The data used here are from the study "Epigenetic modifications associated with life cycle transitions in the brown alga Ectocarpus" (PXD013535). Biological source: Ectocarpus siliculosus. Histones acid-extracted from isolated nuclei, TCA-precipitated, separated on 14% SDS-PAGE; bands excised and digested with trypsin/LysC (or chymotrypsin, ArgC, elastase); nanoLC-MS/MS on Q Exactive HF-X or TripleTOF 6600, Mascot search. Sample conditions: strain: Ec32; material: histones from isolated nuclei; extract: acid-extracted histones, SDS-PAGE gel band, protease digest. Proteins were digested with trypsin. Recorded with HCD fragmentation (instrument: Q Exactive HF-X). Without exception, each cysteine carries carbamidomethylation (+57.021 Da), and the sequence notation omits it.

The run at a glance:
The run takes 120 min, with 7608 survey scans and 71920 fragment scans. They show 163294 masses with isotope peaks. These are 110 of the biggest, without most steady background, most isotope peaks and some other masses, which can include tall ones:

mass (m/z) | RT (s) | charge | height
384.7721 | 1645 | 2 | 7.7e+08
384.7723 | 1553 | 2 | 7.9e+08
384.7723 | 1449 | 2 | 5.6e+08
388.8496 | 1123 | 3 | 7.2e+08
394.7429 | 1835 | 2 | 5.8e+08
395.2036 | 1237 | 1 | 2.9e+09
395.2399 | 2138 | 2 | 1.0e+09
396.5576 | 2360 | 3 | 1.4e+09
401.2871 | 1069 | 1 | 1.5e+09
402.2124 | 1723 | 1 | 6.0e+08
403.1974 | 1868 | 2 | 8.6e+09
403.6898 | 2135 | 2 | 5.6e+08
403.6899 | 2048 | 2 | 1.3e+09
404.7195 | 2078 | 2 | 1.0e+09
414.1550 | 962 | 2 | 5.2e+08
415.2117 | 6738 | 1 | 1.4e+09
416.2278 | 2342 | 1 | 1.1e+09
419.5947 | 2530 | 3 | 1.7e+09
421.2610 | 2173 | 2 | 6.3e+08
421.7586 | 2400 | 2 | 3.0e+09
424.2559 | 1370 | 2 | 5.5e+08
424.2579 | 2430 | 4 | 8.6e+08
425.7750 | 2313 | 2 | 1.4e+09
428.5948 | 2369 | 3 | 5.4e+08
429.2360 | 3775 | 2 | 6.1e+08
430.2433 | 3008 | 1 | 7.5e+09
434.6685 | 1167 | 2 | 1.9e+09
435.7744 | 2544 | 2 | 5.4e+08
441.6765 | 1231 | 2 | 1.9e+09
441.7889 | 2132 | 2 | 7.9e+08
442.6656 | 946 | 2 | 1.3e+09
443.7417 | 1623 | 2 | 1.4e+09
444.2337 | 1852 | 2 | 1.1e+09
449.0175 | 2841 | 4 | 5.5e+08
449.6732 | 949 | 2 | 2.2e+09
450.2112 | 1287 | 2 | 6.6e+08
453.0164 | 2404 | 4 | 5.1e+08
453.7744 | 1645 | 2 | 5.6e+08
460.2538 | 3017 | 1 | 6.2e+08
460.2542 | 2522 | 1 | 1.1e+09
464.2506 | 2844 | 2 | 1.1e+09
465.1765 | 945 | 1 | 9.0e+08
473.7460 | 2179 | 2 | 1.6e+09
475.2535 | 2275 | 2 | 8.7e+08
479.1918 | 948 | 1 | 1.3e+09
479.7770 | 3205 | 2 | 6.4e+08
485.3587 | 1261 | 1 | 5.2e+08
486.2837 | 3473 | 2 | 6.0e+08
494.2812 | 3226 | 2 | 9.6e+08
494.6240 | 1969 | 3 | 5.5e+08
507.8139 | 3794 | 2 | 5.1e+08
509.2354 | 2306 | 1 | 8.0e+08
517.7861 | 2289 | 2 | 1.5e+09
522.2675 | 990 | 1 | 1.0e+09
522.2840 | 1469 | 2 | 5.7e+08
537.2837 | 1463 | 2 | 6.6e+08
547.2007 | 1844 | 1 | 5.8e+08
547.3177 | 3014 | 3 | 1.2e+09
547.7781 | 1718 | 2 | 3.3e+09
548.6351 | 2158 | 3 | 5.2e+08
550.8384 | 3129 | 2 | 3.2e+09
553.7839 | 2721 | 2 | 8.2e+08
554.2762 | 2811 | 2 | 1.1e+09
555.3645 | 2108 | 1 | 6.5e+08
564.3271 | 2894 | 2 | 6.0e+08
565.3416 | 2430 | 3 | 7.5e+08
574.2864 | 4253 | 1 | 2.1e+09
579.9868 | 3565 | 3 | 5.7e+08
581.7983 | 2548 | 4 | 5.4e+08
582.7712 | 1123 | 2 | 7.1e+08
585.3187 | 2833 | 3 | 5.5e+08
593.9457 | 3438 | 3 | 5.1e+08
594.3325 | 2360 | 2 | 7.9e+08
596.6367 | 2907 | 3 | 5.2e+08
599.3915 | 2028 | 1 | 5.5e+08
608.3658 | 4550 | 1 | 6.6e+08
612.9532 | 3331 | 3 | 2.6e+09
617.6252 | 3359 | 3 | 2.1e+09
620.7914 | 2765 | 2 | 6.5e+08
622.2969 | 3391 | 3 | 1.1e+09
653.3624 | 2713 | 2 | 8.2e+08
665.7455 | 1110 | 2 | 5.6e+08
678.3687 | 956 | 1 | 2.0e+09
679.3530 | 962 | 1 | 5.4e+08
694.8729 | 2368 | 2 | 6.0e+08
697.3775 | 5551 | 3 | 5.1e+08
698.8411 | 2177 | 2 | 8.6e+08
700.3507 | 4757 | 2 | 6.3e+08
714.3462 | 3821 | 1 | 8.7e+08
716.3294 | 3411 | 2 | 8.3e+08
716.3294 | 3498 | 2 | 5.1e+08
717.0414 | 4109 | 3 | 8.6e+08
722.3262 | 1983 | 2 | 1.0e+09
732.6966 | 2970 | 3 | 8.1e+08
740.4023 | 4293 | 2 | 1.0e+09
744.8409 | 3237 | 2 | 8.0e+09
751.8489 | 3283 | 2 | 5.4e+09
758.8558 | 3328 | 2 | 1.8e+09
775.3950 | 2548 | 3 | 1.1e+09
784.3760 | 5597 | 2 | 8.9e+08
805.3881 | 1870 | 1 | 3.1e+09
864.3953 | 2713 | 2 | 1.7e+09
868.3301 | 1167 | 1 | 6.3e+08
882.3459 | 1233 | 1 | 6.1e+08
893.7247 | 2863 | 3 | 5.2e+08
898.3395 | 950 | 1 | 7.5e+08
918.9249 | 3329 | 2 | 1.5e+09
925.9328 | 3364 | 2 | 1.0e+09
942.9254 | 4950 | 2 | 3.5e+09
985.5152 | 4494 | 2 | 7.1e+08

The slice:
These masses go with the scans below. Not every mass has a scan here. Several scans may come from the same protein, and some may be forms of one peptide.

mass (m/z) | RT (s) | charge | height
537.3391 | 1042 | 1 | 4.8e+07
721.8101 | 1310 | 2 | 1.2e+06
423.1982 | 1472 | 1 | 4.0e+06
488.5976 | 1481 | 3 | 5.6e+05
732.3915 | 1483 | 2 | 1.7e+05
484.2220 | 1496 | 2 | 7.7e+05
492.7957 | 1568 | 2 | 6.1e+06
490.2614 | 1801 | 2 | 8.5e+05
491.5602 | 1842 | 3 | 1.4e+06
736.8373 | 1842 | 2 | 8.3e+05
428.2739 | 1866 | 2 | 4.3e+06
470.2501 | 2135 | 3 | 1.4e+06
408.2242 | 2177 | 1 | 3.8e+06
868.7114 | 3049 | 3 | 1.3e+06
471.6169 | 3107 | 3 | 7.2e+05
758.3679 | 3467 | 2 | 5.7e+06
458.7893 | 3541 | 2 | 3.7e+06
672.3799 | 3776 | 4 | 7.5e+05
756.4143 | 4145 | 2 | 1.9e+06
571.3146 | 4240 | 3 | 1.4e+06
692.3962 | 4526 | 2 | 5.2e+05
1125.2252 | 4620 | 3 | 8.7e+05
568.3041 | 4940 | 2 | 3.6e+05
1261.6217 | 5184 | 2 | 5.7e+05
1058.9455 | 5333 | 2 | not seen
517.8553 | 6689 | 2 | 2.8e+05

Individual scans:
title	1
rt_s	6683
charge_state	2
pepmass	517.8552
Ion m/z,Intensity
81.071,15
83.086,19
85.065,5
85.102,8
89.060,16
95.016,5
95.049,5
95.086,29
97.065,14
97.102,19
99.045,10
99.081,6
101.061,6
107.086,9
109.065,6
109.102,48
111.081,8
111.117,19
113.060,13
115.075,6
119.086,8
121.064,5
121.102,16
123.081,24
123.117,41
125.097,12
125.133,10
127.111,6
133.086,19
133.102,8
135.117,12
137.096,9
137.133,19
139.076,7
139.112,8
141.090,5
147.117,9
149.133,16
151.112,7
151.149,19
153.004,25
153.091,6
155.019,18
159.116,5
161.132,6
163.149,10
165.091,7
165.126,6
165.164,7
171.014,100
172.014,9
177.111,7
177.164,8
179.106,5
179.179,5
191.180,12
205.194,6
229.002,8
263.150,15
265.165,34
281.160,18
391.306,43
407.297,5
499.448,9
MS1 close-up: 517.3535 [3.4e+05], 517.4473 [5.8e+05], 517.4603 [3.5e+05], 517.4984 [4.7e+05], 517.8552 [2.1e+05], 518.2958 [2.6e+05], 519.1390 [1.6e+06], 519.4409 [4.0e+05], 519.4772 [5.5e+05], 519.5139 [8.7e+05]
ID: unidentified

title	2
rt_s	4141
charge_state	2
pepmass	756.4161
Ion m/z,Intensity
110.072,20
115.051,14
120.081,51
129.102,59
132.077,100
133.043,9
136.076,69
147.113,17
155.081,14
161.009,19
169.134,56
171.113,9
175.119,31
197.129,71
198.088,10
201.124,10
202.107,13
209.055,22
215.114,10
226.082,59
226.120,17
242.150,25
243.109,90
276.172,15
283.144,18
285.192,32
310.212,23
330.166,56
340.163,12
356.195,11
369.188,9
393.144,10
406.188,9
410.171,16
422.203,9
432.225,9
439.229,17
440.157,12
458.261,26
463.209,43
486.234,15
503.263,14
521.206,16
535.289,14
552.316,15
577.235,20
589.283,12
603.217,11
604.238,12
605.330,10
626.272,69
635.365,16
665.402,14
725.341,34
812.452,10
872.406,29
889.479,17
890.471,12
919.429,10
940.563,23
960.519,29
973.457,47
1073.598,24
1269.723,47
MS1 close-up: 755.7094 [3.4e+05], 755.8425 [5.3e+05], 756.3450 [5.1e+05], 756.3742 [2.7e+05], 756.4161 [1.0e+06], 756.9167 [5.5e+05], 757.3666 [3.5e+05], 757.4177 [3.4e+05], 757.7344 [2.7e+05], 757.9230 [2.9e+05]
ID: NQPVIAGNLFKPVD
How sure: confident, 99%
Source protein: CS domain-containing protein (Esi_0000_0477, D8LBI6)
Matched peaks: 330.17 = y3 +PVD | 458.26 = y4 +K | 605.33 = y5 +F | 889.48 = y8 +GNL | 960.52 = y9 +A | 1073.60 = y10 +I | 1269.72 = y12 +PV | 635.37 = y12^2+ | 243.11 = b2 +NQ | 340.16 = b3 +P | 439.23 = b4 +V | 552.32 = b5 +I | 226.08 = b2-NH3 | 422.20 = b4-NH3 | 535.29 = b5-NH3 | 890.47 = b9-NH3 | 215.11 = a2 | 242.15 = internal IAG | 310.21 = internal PVI | 356.20 = internal IAGN | 432.23 = internal GNLF | 120.08 = imm(F)

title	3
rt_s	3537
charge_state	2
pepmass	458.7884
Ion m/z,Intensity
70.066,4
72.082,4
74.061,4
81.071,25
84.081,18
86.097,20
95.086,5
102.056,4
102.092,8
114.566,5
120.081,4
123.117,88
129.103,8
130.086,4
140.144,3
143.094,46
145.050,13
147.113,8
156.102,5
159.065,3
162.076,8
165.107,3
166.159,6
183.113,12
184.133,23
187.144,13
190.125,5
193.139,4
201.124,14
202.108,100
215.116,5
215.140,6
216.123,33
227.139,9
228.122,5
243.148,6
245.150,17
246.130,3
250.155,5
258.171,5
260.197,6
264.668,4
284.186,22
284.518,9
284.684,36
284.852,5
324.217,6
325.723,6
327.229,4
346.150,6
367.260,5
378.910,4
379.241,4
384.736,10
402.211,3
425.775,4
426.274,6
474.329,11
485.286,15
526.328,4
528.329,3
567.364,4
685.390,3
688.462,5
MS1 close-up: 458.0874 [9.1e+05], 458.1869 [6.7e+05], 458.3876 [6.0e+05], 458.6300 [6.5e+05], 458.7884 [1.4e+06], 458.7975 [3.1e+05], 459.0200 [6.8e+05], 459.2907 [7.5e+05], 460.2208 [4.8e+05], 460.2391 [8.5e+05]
ID: EVTITLLK
How sure: fairly confident, 90%
Source protein: CS domain-containing protein (Esi_0000_0477, D8LBI6)
Matched peaks: 147.11 = y1 +K | 260.20 = y2 +L | 474.33 = y4 +TL | 688.46 = y6 +TI | 129.10 = y1-H2O | 130.09 = y1-NH3 | 102.06 = a1 | 201.12 = a2 | 72.08 = imm(V) | 74.06 = imm(T) | 84.08 = imm(K-NH3) | 86.10 = imm(L/I)

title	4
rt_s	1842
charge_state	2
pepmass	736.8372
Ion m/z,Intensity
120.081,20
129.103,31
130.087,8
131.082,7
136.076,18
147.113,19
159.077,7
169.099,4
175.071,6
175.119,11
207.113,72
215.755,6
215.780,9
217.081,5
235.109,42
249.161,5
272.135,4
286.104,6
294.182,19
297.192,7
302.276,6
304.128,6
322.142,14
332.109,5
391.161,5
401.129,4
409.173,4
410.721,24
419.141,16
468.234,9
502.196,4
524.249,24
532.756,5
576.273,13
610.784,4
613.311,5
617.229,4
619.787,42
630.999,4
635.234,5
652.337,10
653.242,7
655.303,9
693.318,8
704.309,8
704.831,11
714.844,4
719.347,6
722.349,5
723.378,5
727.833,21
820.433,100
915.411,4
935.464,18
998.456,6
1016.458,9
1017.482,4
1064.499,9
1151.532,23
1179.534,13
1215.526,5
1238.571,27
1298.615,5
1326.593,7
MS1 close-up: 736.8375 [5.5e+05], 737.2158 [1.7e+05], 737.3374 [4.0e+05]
ID: SFSSEDPAKGREY
How sure: confident, 99%
Source protein: V-type proton ATPase subunit S1/VOA1 transmembrane domain-containing protein (Esi_0024_0146, D8LJ92)
Matched peaks: 524.25 = y4 | 652.34 = y5 +K | 723.38 = y6 +A | 820.43 = y7 +P | 410.72 = y7^2+ | 935.46 = y8 +D | 468.23 = y8^2+ | 1064.50 = y9 +E | 532.76 = y9^2+ | 1151.53 = y10 +S | 576.27 = y10^2+ | 1238.57 = y11 +S | 619.79 = y11^2+ | 693.32 = y12^2+ +F | 235.11 = b2 +SF | 322.14 = b3 +S | 409.17 = b4 +S | 653.24 = b6 +ED | 610.78 = y11-H2O^2+ | 304.13 = b3-H2O | 391.16 = b4-H2O | 635.23 = b6-H2O | 207.11 = a2 | 727.83 = prec-H2O^2+ | 169.10 = internal PA | 175.07 = internal SS | 217.08 = internal SE | 297.19 = internal PAK | 332.11 = internal SED | 419.14 = internal SSED | 120.08 = imm(F) | 136.08 = imm(Y)

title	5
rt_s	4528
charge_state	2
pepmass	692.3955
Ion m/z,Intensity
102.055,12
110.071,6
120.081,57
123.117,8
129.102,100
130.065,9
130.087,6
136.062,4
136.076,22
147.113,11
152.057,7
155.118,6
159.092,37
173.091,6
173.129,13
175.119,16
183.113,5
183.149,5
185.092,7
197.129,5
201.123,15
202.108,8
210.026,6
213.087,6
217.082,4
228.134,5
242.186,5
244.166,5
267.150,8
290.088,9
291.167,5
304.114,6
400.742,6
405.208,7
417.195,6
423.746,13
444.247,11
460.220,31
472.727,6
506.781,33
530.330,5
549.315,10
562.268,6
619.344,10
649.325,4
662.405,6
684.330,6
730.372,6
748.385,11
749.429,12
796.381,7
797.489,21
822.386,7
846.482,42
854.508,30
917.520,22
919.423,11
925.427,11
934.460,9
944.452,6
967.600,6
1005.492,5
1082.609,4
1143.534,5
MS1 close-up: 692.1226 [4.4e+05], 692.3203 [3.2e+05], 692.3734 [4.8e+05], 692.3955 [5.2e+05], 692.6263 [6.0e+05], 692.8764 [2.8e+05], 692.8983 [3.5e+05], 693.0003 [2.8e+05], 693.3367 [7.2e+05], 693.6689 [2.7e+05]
ID: LSTDLGPAVLLER
How sure: confident, 99%
Source protein: Pterin-binding domain-containing protein (Esi_0069_0033, D8LRL2)
Matched peaks: 175.12 = y1 +R | 530.33 = y4 +LLE | 797.49 = y7 +PAV | 854.51 = y8 +G | 967.60 = y9 +L | 201.12 = b2 +LS | 417.20 = b4 +TD | 183.11 = b2-H2O | 173.13 = a2 | 102.06 = imm(E)
Likely co-fragmented peptide: KTVDPMTLKEWYDIKAPSIFQVR/4 at m/z 692.12, with 444.25 = b4 | 549.32 = y4 | 749.43 = y6 | 846.48 = y7 | 917.52 = y8

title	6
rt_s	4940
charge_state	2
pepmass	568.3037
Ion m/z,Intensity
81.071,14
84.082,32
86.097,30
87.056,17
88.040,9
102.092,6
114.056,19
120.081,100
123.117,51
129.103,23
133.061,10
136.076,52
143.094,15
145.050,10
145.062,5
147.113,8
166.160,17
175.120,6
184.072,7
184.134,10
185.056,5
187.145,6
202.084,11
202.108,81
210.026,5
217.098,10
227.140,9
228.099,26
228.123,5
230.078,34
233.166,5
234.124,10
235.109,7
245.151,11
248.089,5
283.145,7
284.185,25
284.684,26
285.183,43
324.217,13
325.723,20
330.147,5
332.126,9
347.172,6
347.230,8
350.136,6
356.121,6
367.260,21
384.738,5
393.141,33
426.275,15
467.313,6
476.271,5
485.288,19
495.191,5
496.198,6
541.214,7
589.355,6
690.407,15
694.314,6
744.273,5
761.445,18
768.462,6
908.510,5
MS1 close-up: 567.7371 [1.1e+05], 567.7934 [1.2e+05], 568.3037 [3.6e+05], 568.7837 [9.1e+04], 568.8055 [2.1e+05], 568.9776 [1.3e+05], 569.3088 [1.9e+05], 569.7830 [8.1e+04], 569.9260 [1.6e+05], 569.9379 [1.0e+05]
ID: (+42.01)-ANFATLESLK
How sure: confident, 99%
Source protein: Uncharacterized protein (Esi_0211_0012, D7FR68)
Matched peaks: 147.11 = y1 +K | 347.23 = y3 +SL | 476.27 = y4 +E | 589.36 = y5 +L | 690.41 = y6 +T | 761.45 = y7 +A | 908.51 = y8 +F | 114.06 = b1 +(+42.01)-A | 228.10 = b2 +N | 129.10 = y1-H2O | 347.17 = a3 | 84.08 = imm(K-NH3) | 86.10 = imm(L/I) | 87.06 = imm(N) | 120.08 = imm(F)

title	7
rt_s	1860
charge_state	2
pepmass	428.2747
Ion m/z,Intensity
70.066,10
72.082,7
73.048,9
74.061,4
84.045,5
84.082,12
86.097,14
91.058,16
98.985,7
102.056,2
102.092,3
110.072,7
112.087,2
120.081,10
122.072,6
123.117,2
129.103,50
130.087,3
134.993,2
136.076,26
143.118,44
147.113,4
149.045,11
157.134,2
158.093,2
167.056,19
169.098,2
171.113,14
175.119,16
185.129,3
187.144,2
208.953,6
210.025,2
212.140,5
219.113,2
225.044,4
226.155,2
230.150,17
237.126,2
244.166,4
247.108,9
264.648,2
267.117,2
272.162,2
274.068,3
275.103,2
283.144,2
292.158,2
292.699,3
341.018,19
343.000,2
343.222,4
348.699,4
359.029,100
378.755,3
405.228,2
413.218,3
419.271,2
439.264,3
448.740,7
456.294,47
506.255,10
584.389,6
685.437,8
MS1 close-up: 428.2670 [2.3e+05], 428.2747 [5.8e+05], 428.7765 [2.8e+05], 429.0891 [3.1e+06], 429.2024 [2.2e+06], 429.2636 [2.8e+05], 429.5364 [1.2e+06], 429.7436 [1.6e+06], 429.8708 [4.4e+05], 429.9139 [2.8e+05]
ID: none found

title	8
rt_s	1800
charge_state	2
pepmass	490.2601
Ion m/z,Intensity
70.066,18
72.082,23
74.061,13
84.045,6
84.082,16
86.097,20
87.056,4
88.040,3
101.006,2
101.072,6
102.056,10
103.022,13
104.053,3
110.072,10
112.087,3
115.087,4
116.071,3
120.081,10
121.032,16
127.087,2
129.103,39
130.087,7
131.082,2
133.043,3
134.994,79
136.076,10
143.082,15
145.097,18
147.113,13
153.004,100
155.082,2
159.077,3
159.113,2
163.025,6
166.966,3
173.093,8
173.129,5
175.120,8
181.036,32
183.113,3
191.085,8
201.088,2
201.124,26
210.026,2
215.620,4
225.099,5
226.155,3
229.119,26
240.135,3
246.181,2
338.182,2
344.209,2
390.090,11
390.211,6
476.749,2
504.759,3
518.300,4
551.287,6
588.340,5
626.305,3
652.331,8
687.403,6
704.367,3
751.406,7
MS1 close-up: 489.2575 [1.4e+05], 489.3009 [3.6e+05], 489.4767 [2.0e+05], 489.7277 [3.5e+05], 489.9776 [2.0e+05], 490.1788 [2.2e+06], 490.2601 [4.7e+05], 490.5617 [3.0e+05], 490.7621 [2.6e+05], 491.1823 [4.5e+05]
ID: VEVTGSM(+15.99)LK
How sure: confident, 99%
Source protein: CS domain-containing protein (Esi_0000_0477, D8LBI6)
Matched peaks: 147.11 = y1 +K | 551.29 = y5 | 652.33 = y6 +T | 751.41 = y7 +V | 229.12 = b2 +VE | 129.10 = y1-H2O | 130.09 = y1-NH3 | 390.21 = y3-NH3 | 588.34 = y6-CH4SO | 687.40 = y7-CH4SO | 201.12 = a2 | 72.08 = imm(V) | 74.06 = imm(T) | 84.05 = imm(E-H2O) | 84.08 = imm(K-NH3) | 86.10 = imm(L/I) | 102.06 = imm(E) | 104.05 = imm(M)

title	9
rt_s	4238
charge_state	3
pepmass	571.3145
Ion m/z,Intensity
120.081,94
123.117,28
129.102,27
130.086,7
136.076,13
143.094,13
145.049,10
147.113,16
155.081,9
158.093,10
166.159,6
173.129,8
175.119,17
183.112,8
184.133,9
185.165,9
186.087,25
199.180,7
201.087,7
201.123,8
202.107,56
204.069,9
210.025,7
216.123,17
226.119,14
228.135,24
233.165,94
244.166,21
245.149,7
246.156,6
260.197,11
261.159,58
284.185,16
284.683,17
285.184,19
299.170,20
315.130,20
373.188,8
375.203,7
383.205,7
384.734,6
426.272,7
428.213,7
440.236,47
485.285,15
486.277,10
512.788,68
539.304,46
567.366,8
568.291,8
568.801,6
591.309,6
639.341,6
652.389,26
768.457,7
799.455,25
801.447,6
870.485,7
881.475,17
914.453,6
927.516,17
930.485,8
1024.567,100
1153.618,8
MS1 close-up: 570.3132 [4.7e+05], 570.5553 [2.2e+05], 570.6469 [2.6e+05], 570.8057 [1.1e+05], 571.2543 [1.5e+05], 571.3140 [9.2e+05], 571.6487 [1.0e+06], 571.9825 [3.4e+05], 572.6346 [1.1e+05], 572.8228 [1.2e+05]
ID: LFINAEPGAFLVGHAR
How sure: confident, 99%
Source protein: Haloalkane dehalogenase, putative (Esi_0939_0002, D7G8Y8)
Matched peaks: 175.12 = y1 +R | 246.16 = y2 +A | 440.24 = y4 +GH | 539.30 = y5 +V | 652.39 = y6 +L | 799.46 = y7 +F | 870.49 = y8 +A | 927.52 = y9 +G | 1024.57 = y10 +P | 512.79 = y10^2+ | 1153.62 = y11 +E | 261.16 = b2 +LF | 158.09 = y1-NH3 | 233.17 = a2 | 155.08 = internal PG | 186.09 = internal NA | 201.09 = internal AE | 226.12 = internal PGA | 228.14 = internal IN | 299.17 = internal INA | 315.13 = internal NAE | 373.19 = internal PGAF | 375.20 = internal FIN | 428.21 = internal INAE | 120.08 = imm(F)

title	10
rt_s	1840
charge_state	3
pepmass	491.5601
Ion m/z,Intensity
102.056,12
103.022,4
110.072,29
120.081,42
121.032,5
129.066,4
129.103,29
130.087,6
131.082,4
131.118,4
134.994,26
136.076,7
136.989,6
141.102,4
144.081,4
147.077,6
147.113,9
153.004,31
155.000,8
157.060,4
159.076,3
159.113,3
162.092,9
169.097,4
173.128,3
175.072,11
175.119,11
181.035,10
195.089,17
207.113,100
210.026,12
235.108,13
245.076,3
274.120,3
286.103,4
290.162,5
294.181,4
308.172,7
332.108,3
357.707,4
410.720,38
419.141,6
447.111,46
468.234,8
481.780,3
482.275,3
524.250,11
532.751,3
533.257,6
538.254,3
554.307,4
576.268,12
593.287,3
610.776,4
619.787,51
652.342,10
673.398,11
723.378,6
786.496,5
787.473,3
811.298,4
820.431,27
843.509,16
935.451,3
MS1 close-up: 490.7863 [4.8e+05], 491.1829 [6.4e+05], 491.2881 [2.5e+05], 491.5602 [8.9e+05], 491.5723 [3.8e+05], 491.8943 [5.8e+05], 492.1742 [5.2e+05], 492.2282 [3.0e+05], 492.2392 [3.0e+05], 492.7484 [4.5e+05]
The same neutral mass as scan 4, in a different charge state and at about the same time. Recurring here: scan 4's y6, y7, y7^2+, y8, y8^2+, y9^2+, y10^2+ and y11^2+.
ID: SFSSEDPAKGREY
How sure: confident, 99%
Source protein: V-type proton ATPase subunit S1/VOA1 transmembrane domain-containing protein (Esi_0024_0146, D8LJ92)
Matched peaks: 524.25 = y4 | 652.34 = y5 +K | 723.38 = y6 +A | 820.43 = y7 +P | 410.72 = y7^2+ | 935.45 = y8 +D | 468.23 = y8^2+ | 532.75 = y9^2+ +E | 576.27 = y10^2+ +S | 619.79 = y11^2+ +S | 235.11 = b2 +SF | 610.78 = y11-H2O^2+ | 207.11 = a2 | 141.10 = internal PA-CO | 147.08 = internal SS-CO | 157.06 = internal SS-H2O | 169.10 = internal PA | 175.07 = internal SS | 245.08 = internal ED | 332.11 = internal SED | 419.14 = internal SSED | 102.06 = imm(E) | 120.08 = imm(F) | 136.08 = imm(Y)

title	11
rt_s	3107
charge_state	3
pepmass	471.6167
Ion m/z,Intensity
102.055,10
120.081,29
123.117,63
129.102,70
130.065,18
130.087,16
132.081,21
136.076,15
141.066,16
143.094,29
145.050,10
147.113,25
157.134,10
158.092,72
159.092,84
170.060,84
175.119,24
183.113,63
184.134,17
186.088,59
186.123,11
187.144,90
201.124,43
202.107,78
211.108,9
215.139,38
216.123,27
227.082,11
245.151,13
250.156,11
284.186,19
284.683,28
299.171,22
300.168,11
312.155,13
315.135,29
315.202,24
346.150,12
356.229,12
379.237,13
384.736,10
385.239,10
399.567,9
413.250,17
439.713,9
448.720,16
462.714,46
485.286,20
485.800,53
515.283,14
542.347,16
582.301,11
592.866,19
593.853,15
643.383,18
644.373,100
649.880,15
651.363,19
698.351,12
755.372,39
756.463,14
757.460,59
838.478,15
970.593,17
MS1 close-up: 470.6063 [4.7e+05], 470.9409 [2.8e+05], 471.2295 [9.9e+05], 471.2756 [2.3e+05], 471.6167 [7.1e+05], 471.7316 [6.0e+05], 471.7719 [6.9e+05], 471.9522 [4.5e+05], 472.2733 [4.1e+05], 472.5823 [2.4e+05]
Against scan 3, the neutral mass is about 496.27 Da heavier. The peaks in common include that scan's y1. Moved by the same mass: that scan's y2 to 756.46 (y7 here), y4 to 970.59 (y9 here).
ID: EVTITLLKAEPAK
How sure: confident, 99%
Source protein: CS domain-containing protein (Esi_0000_0477, D8LBI6)
Matched peaks: 147.11 = y1 +K | 315.20 = y3 +PA | 515.28 = y5 +AE | 643.38 = y6 +K | 756.46 = y7 +L | 970.59 = y9 +TL | 485.80 = y9^2+ | 542.35 = y10^2+ +I | 592.87 = y11^2+ +T | 129.10 = y1-H2O | 130.09 = y1-NH3 | 211.11 = b2-H2O | 312.16 = b3-H2O | 102.06 = a1 | 201.12 = a2

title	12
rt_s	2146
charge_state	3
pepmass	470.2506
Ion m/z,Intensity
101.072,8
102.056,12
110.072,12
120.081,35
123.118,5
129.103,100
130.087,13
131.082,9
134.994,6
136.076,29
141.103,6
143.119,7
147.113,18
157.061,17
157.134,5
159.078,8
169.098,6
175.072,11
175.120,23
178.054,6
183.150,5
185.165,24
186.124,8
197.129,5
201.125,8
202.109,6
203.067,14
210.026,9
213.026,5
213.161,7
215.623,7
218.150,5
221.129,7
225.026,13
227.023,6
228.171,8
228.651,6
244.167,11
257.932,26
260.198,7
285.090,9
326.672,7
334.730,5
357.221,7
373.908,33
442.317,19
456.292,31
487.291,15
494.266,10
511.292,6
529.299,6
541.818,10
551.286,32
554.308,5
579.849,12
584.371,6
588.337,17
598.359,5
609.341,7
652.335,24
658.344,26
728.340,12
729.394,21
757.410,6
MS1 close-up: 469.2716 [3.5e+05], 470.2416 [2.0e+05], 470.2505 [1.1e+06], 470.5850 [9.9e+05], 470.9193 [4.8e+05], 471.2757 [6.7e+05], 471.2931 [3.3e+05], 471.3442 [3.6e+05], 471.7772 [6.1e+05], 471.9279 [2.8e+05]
Relative to scan 8, the neutral mass is about 429.22 Da heavier. The peaks in common include scan 8's y1, y5 and y6. Moved by the same mass: scan 8's b2 to 658.34 (b6 here).
ID: SDVKVEVTGSM(+15.99)LK
How sure: confident, 99%
Source protein: CS domain-containing protein (Esi_0000_0477, D8LBI6)
Matched peaks: 147.11 = y1 +K | 260.20 = y2 +L | 494.27 = y4 +SM(+15.99) | 551.29 = y5 +G | 652.34 = y6 +T | 326.67 = y6^2+ | 554.31 = y10^2+ | 203.07 = b2 +SD | 529.30 = b5 +VKV | 658.34 = b6 +E | 757.41 = b7 +V | 129.10 = y1-H2O | 130.09 = y1-NH3 | 487.29 = y5-CH4SO | 588.34 = y6-CH4SO | 511.29 = b5-H2O | 175.07 = a2 | 102.06 = imm(E)

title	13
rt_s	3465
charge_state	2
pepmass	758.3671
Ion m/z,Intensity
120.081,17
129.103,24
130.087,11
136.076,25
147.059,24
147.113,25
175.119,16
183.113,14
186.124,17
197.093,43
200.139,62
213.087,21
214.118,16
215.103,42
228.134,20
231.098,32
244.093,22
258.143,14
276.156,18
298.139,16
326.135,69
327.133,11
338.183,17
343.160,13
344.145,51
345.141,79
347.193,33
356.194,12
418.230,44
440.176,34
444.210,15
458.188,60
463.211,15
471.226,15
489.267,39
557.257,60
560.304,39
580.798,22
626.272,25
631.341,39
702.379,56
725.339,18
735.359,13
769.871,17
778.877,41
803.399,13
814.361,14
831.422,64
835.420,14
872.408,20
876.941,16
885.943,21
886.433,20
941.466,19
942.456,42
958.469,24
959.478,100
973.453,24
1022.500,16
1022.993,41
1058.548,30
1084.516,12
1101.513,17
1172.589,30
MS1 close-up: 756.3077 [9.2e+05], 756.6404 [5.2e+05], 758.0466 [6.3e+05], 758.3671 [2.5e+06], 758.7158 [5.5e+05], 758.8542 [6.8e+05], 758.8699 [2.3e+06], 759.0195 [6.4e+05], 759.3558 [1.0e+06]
ID: (+42.01)-ATENVQEAAAAAAEK
How sure: confident, 99%
Source protein: CS domain-containing protein (Esi_0000_0477, D8LBI6)
Matched peaks: 147.11 = y1 +K | 276.16 = y2 +E | 347.19 = y3 +A | 418.23 = y4 +A | 489.27 = y5 +A | 560.30 = y6 +A | 631.34 = y7 +A | 702.38 = y8 +A | 831.42 = y9 +E | 959.48 = y10 +Q | 1058.55 = y11 +V | 1172.59 = y12 +N | 215.10 = b2 +(+42.01)-AT | 344.15 = b3 +E | 458.19 = b4 +N | 557.26 = b5 +V | 814.36 = b7 +QE | 129.10 = y1-H2O | 130.09 = y1-NH3 | 258.14 = y2-H2O | 941.47 = y10-H2O | 942.46 = y10-NH3 | 197.09 = b2-H2O | 326.14 = b3-H2O | 440.18 = b4-H2O | 186.12 = internal NV-CO | 200.14 = internal VQ-CO | 213.09 = internal TE-H2O | 214.12 = internal NV | 228.13 = internal VQ | 231.10 = internal TE | 244.09 = internal EN | 343.16 = internal ENV | 345.14 = internal TEN | 444.21 = internal TENV

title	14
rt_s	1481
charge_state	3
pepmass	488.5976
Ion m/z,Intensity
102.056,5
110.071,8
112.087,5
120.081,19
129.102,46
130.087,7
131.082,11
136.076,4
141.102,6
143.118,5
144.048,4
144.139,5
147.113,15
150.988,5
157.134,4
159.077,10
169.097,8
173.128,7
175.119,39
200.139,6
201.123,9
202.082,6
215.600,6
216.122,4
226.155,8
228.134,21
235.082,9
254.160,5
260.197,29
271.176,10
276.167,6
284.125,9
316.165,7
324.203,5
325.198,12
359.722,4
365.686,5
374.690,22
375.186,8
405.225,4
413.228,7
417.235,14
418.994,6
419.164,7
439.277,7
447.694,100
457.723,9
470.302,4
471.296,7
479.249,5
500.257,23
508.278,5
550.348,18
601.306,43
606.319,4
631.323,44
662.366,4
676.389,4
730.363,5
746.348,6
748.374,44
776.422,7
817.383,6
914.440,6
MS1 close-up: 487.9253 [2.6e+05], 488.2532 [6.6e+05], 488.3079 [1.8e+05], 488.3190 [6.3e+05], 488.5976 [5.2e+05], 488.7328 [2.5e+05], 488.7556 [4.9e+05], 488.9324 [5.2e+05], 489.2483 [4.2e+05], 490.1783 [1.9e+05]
ID: RPAPKPADPEMVR
How sure: confident, 99%
Source protein: CS domain-containing protein (Esi_0000_0477, D8LBI6)
Matched peaks: 175.12 = y1 +R | 405.23 = y3 +MV | 631.32 = y5 +PE | 316.17 = y5^2+ | 746.35 = y6 +D | 817.38 = y7 +A | 914.44 = y8 +P | 457.72 = y8^2+ | 254.16 = b2 +RP | 325.20 = b3 +A | 550.35 = b5 +PK | 324.20 = b6^2+ +P | 359.72 = b7^2+ +A | 417.24 = b8^2+ +D | 284.13 = internal PAD | 102.06 = imm(E) | 112.09 = imm(R-NH3)
Likely co-fragmented peptide: GGIFTSHTR/2 at m/z 488.25, with 228.13 = b3 | 276.17 = y2 | 413.23 = y3 | 500.26 = y4 | 601.31 = y5 | 748.37 = y6

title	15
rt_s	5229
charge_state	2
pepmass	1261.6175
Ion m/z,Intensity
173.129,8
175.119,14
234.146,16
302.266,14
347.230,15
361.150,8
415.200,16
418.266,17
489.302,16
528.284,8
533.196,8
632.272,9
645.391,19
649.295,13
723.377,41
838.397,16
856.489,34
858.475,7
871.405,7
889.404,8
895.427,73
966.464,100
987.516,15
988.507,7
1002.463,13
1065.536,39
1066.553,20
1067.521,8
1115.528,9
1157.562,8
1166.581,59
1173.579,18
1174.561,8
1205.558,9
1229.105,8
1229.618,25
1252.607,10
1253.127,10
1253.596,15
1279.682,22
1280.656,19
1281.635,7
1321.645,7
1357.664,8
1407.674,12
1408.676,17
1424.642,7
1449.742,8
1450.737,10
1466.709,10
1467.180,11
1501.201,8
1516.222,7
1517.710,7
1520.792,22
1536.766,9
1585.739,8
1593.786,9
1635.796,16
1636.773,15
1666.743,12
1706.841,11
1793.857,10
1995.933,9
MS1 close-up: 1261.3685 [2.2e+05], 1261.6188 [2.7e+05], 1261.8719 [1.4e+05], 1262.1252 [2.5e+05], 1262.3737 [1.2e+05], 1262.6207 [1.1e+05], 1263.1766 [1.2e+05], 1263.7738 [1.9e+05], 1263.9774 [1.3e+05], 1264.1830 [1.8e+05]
ID: not identified

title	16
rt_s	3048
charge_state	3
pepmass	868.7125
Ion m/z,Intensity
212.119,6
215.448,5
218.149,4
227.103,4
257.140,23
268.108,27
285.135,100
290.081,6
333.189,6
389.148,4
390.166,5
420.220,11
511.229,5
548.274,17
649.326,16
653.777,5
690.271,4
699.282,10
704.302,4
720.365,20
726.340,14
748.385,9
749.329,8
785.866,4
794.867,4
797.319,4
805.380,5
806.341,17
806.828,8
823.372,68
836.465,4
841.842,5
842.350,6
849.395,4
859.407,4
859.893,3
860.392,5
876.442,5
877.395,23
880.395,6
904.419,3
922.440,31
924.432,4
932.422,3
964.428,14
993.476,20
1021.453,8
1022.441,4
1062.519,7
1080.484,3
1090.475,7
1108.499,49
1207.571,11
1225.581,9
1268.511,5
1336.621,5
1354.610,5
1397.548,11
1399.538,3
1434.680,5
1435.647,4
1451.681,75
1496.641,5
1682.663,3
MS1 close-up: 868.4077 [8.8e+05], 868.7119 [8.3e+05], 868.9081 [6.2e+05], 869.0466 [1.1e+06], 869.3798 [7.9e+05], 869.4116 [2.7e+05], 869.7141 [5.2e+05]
ID: unidentified

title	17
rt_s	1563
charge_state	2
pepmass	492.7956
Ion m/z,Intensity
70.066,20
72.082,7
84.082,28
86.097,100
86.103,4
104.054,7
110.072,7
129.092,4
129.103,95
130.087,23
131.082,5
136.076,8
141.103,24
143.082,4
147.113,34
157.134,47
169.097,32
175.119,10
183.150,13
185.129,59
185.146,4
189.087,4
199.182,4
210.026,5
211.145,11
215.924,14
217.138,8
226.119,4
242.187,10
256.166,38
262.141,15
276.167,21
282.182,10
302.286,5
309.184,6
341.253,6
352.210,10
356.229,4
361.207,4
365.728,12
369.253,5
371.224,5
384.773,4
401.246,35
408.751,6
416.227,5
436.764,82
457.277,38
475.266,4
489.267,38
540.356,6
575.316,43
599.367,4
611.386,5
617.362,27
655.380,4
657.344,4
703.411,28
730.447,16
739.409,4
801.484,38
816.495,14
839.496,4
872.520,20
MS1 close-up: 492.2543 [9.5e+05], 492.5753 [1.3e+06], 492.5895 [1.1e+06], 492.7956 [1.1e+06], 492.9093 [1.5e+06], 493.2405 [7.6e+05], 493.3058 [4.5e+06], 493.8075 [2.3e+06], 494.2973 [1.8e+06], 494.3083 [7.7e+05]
ID: APLKGLETR
How sure: fairly confident, 85%
Source protein: CS domain-containing protein (Esi_0000_0477, D8LBI6)
Matched peaks: 175.12 = y1 +R | 276.17 = y2 +T | 575.32 = y5 +GLE | 703.41 = y6 +K | 352.21 = y6^2+ | 816.50 = y7 +L | 408.75 = y7^2+ | 457.28 = y8^2+ +P | 169.10 = b2 +AP | 282.18 = b3 +L | 141.10 = a2 | 70.07 = imm(P) | 84.08 = imm(K-NH3) | 86.10 = imm(L/I)
Likely co-fragmented peptide: IAALKGAVDK/2 at m/z 493.31, with 147.11 = y1 | 185.13 = b2 | 256.17 = b3 | 262.14 = y2 | 361.21 = y3 | 369.25 = b4 | 489.27 = y5 | 617.36 = y6 | 730.45 = y7 | 801.48 = y8 | 839.50 = b9 | 872.52 = y9

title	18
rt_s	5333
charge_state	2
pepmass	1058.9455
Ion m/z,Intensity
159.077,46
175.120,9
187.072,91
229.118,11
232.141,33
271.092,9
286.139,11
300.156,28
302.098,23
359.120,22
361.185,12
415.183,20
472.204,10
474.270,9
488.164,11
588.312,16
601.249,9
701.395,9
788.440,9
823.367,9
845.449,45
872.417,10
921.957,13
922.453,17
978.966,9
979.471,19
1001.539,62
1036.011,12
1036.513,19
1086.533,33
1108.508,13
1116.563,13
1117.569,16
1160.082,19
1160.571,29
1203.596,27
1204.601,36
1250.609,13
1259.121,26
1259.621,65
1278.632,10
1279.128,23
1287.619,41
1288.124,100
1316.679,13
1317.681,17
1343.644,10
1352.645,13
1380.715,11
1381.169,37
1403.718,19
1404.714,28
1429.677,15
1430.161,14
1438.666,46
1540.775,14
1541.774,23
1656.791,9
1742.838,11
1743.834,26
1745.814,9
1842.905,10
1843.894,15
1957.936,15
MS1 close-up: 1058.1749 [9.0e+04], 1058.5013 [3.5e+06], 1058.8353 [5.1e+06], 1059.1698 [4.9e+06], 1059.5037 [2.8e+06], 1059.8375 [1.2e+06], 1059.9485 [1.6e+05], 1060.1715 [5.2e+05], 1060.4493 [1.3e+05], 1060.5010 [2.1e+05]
ID: no reliable match

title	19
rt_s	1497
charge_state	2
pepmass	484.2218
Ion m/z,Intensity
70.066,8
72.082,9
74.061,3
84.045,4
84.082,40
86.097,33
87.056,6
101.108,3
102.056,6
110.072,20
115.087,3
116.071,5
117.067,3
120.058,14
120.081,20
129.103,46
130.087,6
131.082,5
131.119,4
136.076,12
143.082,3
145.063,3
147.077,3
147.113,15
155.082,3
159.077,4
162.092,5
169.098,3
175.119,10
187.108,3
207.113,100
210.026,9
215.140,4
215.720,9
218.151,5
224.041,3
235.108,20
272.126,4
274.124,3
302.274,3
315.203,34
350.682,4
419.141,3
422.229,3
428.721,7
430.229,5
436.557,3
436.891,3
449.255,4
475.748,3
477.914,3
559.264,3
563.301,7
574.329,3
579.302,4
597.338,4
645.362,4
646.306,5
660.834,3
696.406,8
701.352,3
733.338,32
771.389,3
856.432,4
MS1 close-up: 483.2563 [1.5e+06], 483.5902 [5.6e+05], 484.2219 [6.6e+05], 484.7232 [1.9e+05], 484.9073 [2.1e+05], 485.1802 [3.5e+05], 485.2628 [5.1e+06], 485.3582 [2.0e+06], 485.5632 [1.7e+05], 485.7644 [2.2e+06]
Against scan 10, this peptide measures about 505.23 Da lighter. Shared peaks include scan 10's b2. Shifted by that mass: that scan's y5 to 147.11 (y1 here), y6 to 218.15 (y2 here), y7 to 315.20 (y3 here), y8 to 430.23 (y4 here).
ID: SFSSEDPAK
How sure: confident, 99%
Source protein: V-type proton ATPase subunit S1/VOA1 transmembrane domain-containing protein (Esi_0024_0146, D8LJ92)
Matched peaks: 147.11 = y1 +K | 218.15 = y2 +A | 315.20 = y3 +P | 430.23 = y4 +D | 646.31 = y6 +SE | 733.34 = y7 +S | 235.11 = b2 +SF | 129.10 = y1-H2O | 130.09 = y1-NH3 | 207.11 = a2 | 169.10 = internal PA | 419.14 = internal SSED | 70.07 = imm(P) | 84.05 = imm(E-H2O) | 84.08 = imm(K-NH3) | 101.11 = imm(K) | 102.06 = imm(E) | 120.08 = imm(F)

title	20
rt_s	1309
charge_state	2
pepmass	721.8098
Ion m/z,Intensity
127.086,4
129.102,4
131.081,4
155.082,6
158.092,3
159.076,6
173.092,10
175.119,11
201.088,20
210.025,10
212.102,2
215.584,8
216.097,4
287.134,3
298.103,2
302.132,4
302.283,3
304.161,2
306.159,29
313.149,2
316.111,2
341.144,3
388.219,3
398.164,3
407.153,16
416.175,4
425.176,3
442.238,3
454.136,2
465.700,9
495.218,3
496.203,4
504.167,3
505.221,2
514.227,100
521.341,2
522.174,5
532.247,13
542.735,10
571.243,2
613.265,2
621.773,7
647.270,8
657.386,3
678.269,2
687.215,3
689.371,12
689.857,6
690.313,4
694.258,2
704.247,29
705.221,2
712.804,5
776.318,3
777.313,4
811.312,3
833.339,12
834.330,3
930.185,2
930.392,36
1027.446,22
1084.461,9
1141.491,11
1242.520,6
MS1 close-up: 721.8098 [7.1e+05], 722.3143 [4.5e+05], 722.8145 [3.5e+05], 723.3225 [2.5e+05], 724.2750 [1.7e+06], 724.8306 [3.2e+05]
ID: AETGGPPGEDGGNER
How sure: confident, 99%
Source protein: Uncharacterized protein (Esi_0211_0012, D7FR68)
Matched peaks: 175.12 = y1 +R | 304.16 = y2 +E | 532.25 = y5 +GGN | 647.27 = y6 +D | 776.32 = y7 +E | 833.34 = y8 +G | 930.39 = y9 +P | 465.70 = y9^2+ | 1027.45 = y10 +P | 514.23 = y10^2+ | 1084.46 = y11 +G | 542.74 = y11^2+ | 1141.49 = y12 +G | 571.24 = y12^2+ | 1242.52 = y13 +T | 621.77 = y13^2+ | 201.09 = b2 +AE | 302.13 = b3 +T | 416.18 = b5 +GG | 158.09 = y1-NH3 | 287.13 = y2-NH3 | 505.22 = y10-H2O^2+ | 613.27 = y13-NH3^2+ | 341.14 = b4-H2O | 398.16 = b5-H2O | 495.22 = b6-H2O | 173.09 = a2 | 712.80 = prec-H2O^2+ | 127.09 = internal GP-CO | 131.08 = internal TG-CO | 155.08 = internal GP | 159.08 = internal TG | 212.10 = internal GGP | 216.10 = internal TGG | 313.15 = internal TGGP | 496.20 = internal PPGED

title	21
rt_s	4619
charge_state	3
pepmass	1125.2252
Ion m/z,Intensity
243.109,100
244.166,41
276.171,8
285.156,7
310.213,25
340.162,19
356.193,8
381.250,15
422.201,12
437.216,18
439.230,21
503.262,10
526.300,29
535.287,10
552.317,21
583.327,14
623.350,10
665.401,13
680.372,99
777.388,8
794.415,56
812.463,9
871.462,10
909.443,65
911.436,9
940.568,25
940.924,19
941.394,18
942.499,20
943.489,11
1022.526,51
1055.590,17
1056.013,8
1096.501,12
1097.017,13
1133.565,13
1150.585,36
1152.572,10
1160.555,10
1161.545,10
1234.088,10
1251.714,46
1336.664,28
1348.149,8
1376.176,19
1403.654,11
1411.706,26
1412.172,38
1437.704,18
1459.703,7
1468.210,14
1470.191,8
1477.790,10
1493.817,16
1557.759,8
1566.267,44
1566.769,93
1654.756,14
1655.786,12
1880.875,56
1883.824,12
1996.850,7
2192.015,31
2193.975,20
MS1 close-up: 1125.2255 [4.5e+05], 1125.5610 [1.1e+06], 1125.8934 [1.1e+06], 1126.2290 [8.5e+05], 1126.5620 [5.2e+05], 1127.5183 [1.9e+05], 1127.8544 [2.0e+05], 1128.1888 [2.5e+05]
Compared with scan 2, the neutral mass is about 1861.84 Da heavier. The peaks in common include that scan's b2, b3, b4 and b5. Shifted by that mass, divided by the ion's charge: that scan's y3 to 2192.02 (y20 here), y12^2+ to 1566.27 (y29^2+ here).
ID: NQPVIAGNLFKPVDPEGCTWQIDNPGPGQPK
How sure: confident, 99%
Source protein: CS domain-containing protein (Esi_0000_0477, D8LBI6)
Matched peaks: 244.17 = y2 +PK | 526.30 = y5 +PGQ | 583.33 = y6 +G | 909.44 = y9 +DNP | 1022.53 = y10 +I | 1150.59 = y11 +Q | 1336.66 = y12 +W | 1437.70 = y13 +T | 1654.76 = y15 +GC | 1880.88 = y17 +PE | 940.92 = y17^2+ | 2192.02 = y20 +PVD | 1096.50 = y20^2+ | 1160.56 = y21^2+ +K | 1234.09 = y22^2+ +F | 1376.18 = y25^2+ +GNL | 1411.71 = y26^2+ +A | 1468.21 = y27^2+ +I | 1566.27 = y29^2+ +PV | 243.11 = b2 +NQ | 340.16 = b3 +P | 439.23 = b4 +V | 552.32 = b5 +I | 623.35 = b6 +A | 680.37 = b7 +G | 794.42 = b8 +N | 1493.82 = b14 | 503.26 = y10-NH3^2+ | 1133.57 = y11-NH3 | 1459.70 = y27-NH3^2+ | 1557.76 = y29-NH3^2+ | 422.20 = b4-NH3 | 535.29 = b5-NH3 | 777.39 = b8-NH3 | 276.17 = internal FK | 285.16 = internal GNL | 310.21 = internal PVI | 356.19 = internal IAGN | 381.25 = internal PVIA | 437.22 = internal PGPGQ | 1566.77 = y29^2+ iso1

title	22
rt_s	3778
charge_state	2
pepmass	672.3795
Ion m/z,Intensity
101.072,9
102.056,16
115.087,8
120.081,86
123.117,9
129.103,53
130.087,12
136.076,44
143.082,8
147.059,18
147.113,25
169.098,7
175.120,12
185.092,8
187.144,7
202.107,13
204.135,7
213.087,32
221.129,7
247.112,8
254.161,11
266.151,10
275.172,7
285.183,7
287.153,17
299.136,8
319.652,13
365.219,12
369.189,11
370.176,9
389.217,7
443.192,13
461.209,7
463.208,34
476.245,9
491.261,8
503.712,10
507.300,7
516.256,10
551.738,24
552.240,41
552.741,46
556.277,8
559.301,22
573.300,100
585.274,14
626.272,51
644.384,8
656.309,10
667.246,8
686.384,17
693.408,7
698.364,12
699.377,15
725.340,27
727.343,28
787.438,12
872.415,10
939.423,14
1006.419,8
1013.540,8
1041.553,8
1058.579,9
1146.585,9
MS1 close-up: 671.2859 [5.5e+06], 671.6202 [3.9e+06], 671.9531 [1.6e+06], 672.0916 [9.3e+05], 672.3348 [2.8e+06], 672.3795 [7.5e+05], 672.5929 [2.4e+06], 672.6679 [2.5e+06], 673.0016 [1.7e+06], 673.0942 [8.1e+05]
ID: not identified

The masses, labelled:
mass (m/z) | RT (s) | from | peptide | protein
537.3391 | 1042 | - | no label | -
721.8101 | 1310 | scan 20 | AETGGPPGEDGGNER | Uncharacterized protein (D7FR68)
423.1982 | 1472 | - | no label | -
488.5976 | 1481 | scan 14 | RPAPKPADPEMVR | CS domain-containing protein (D8LBI6)
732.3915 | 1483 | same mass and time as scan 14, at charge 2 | RPAPKPADPEMVR | CS domain-containing protein (D8LBI6)
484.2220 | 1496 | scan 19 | SFSSEDPAK | V-type proton ATPase subunit S1/VOA1 transmembrane domain-containing protein (D8LJ92)
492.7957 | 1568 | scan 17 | APLKGLETR | CS domain-containing protein (D8LBI6)
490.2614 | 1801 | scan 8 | VEVTGSM(+15.99)LK | CS domain-containing protein (D8LBI6)
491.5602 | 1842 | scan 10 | SFSSEDPAKGREY | V-type proton ATPase subunit S1/VOA1 transmembrane domain-containing protein (D8LJ92)
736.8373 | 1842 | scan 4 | SFSSEDPAKGREY | V-type proton ATPase subunit S1/VOA1 transmembrane domain-containing protein (D8LJ92)
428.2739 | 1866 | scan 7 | no label | -
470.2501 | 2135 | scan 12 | SDVKVEVTGSM(+15.99)LK | CS domain-containing protein (D8LBI6)
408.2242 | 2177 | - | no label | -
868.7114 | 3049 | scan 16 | no label | -
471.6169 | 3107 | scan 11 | EVTITLLKAEPAK | CS domain-containing protein (D8LBI6)
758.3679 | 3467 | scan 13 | (+42.01)-ATENVQEAAAAAAEK | CS domain-containing protein (D8LBI6)
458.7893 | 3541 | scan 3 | EVTITLLK | CS domain-containing protein (D8LBI6)
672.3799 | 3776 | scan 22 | no label | -
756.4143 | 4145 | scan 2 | NQPVIAGNLFKPVD | CS domain-containing protein (D8LBI6)
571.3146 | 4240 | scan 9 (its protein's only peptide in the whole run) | LFINAEPGAFLVGHAR | Haloalkane dehalogenase, putative (D7G8Y8) (rests on one peptide)
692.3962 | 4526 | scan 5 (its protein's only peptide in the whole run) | LSTDLGPAVLLER | Pterin-binding domain-containing protein (D8LRL2) (rests on one peptide)
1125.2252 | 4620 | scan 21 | NQPVIAGNLFKPVDPEGCTWQIDNPGPGQPK | CS domain-containing protein (D8LBI6)
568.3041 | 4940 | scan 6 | (+42.01)-ANFATLESLK | Uncharacterized protein (D7FR68)
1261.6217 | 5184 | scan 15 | no label | -
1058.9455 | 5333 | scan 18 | no label | -
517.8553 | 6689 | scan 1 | no label | -

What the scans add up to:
- Scans 2, 3, 8, 11, 12, 13, 14, 17 and 21: 9 peptides of CS domain-containing protein (Esi_0000_0477, D8LBI6). These scans cover residues 2-16, 103-115, 120-163 and 171-192 of its 317 residues.
- Scans 4, 10 and 19: 2 peptides of V-type proton ATPase subunit S1/VOA1 transmembrane domain-containing protein (Esi_0024_0146, D8LJ92). These scans cover residues 285-297 of its 297 residues.
- Scans 6 and 20: 2 peptides of Uncharacterized protein (Esi_0211_0012, D7FR68). These scans cover residues 2-11 and 67-81 of its 264 residues.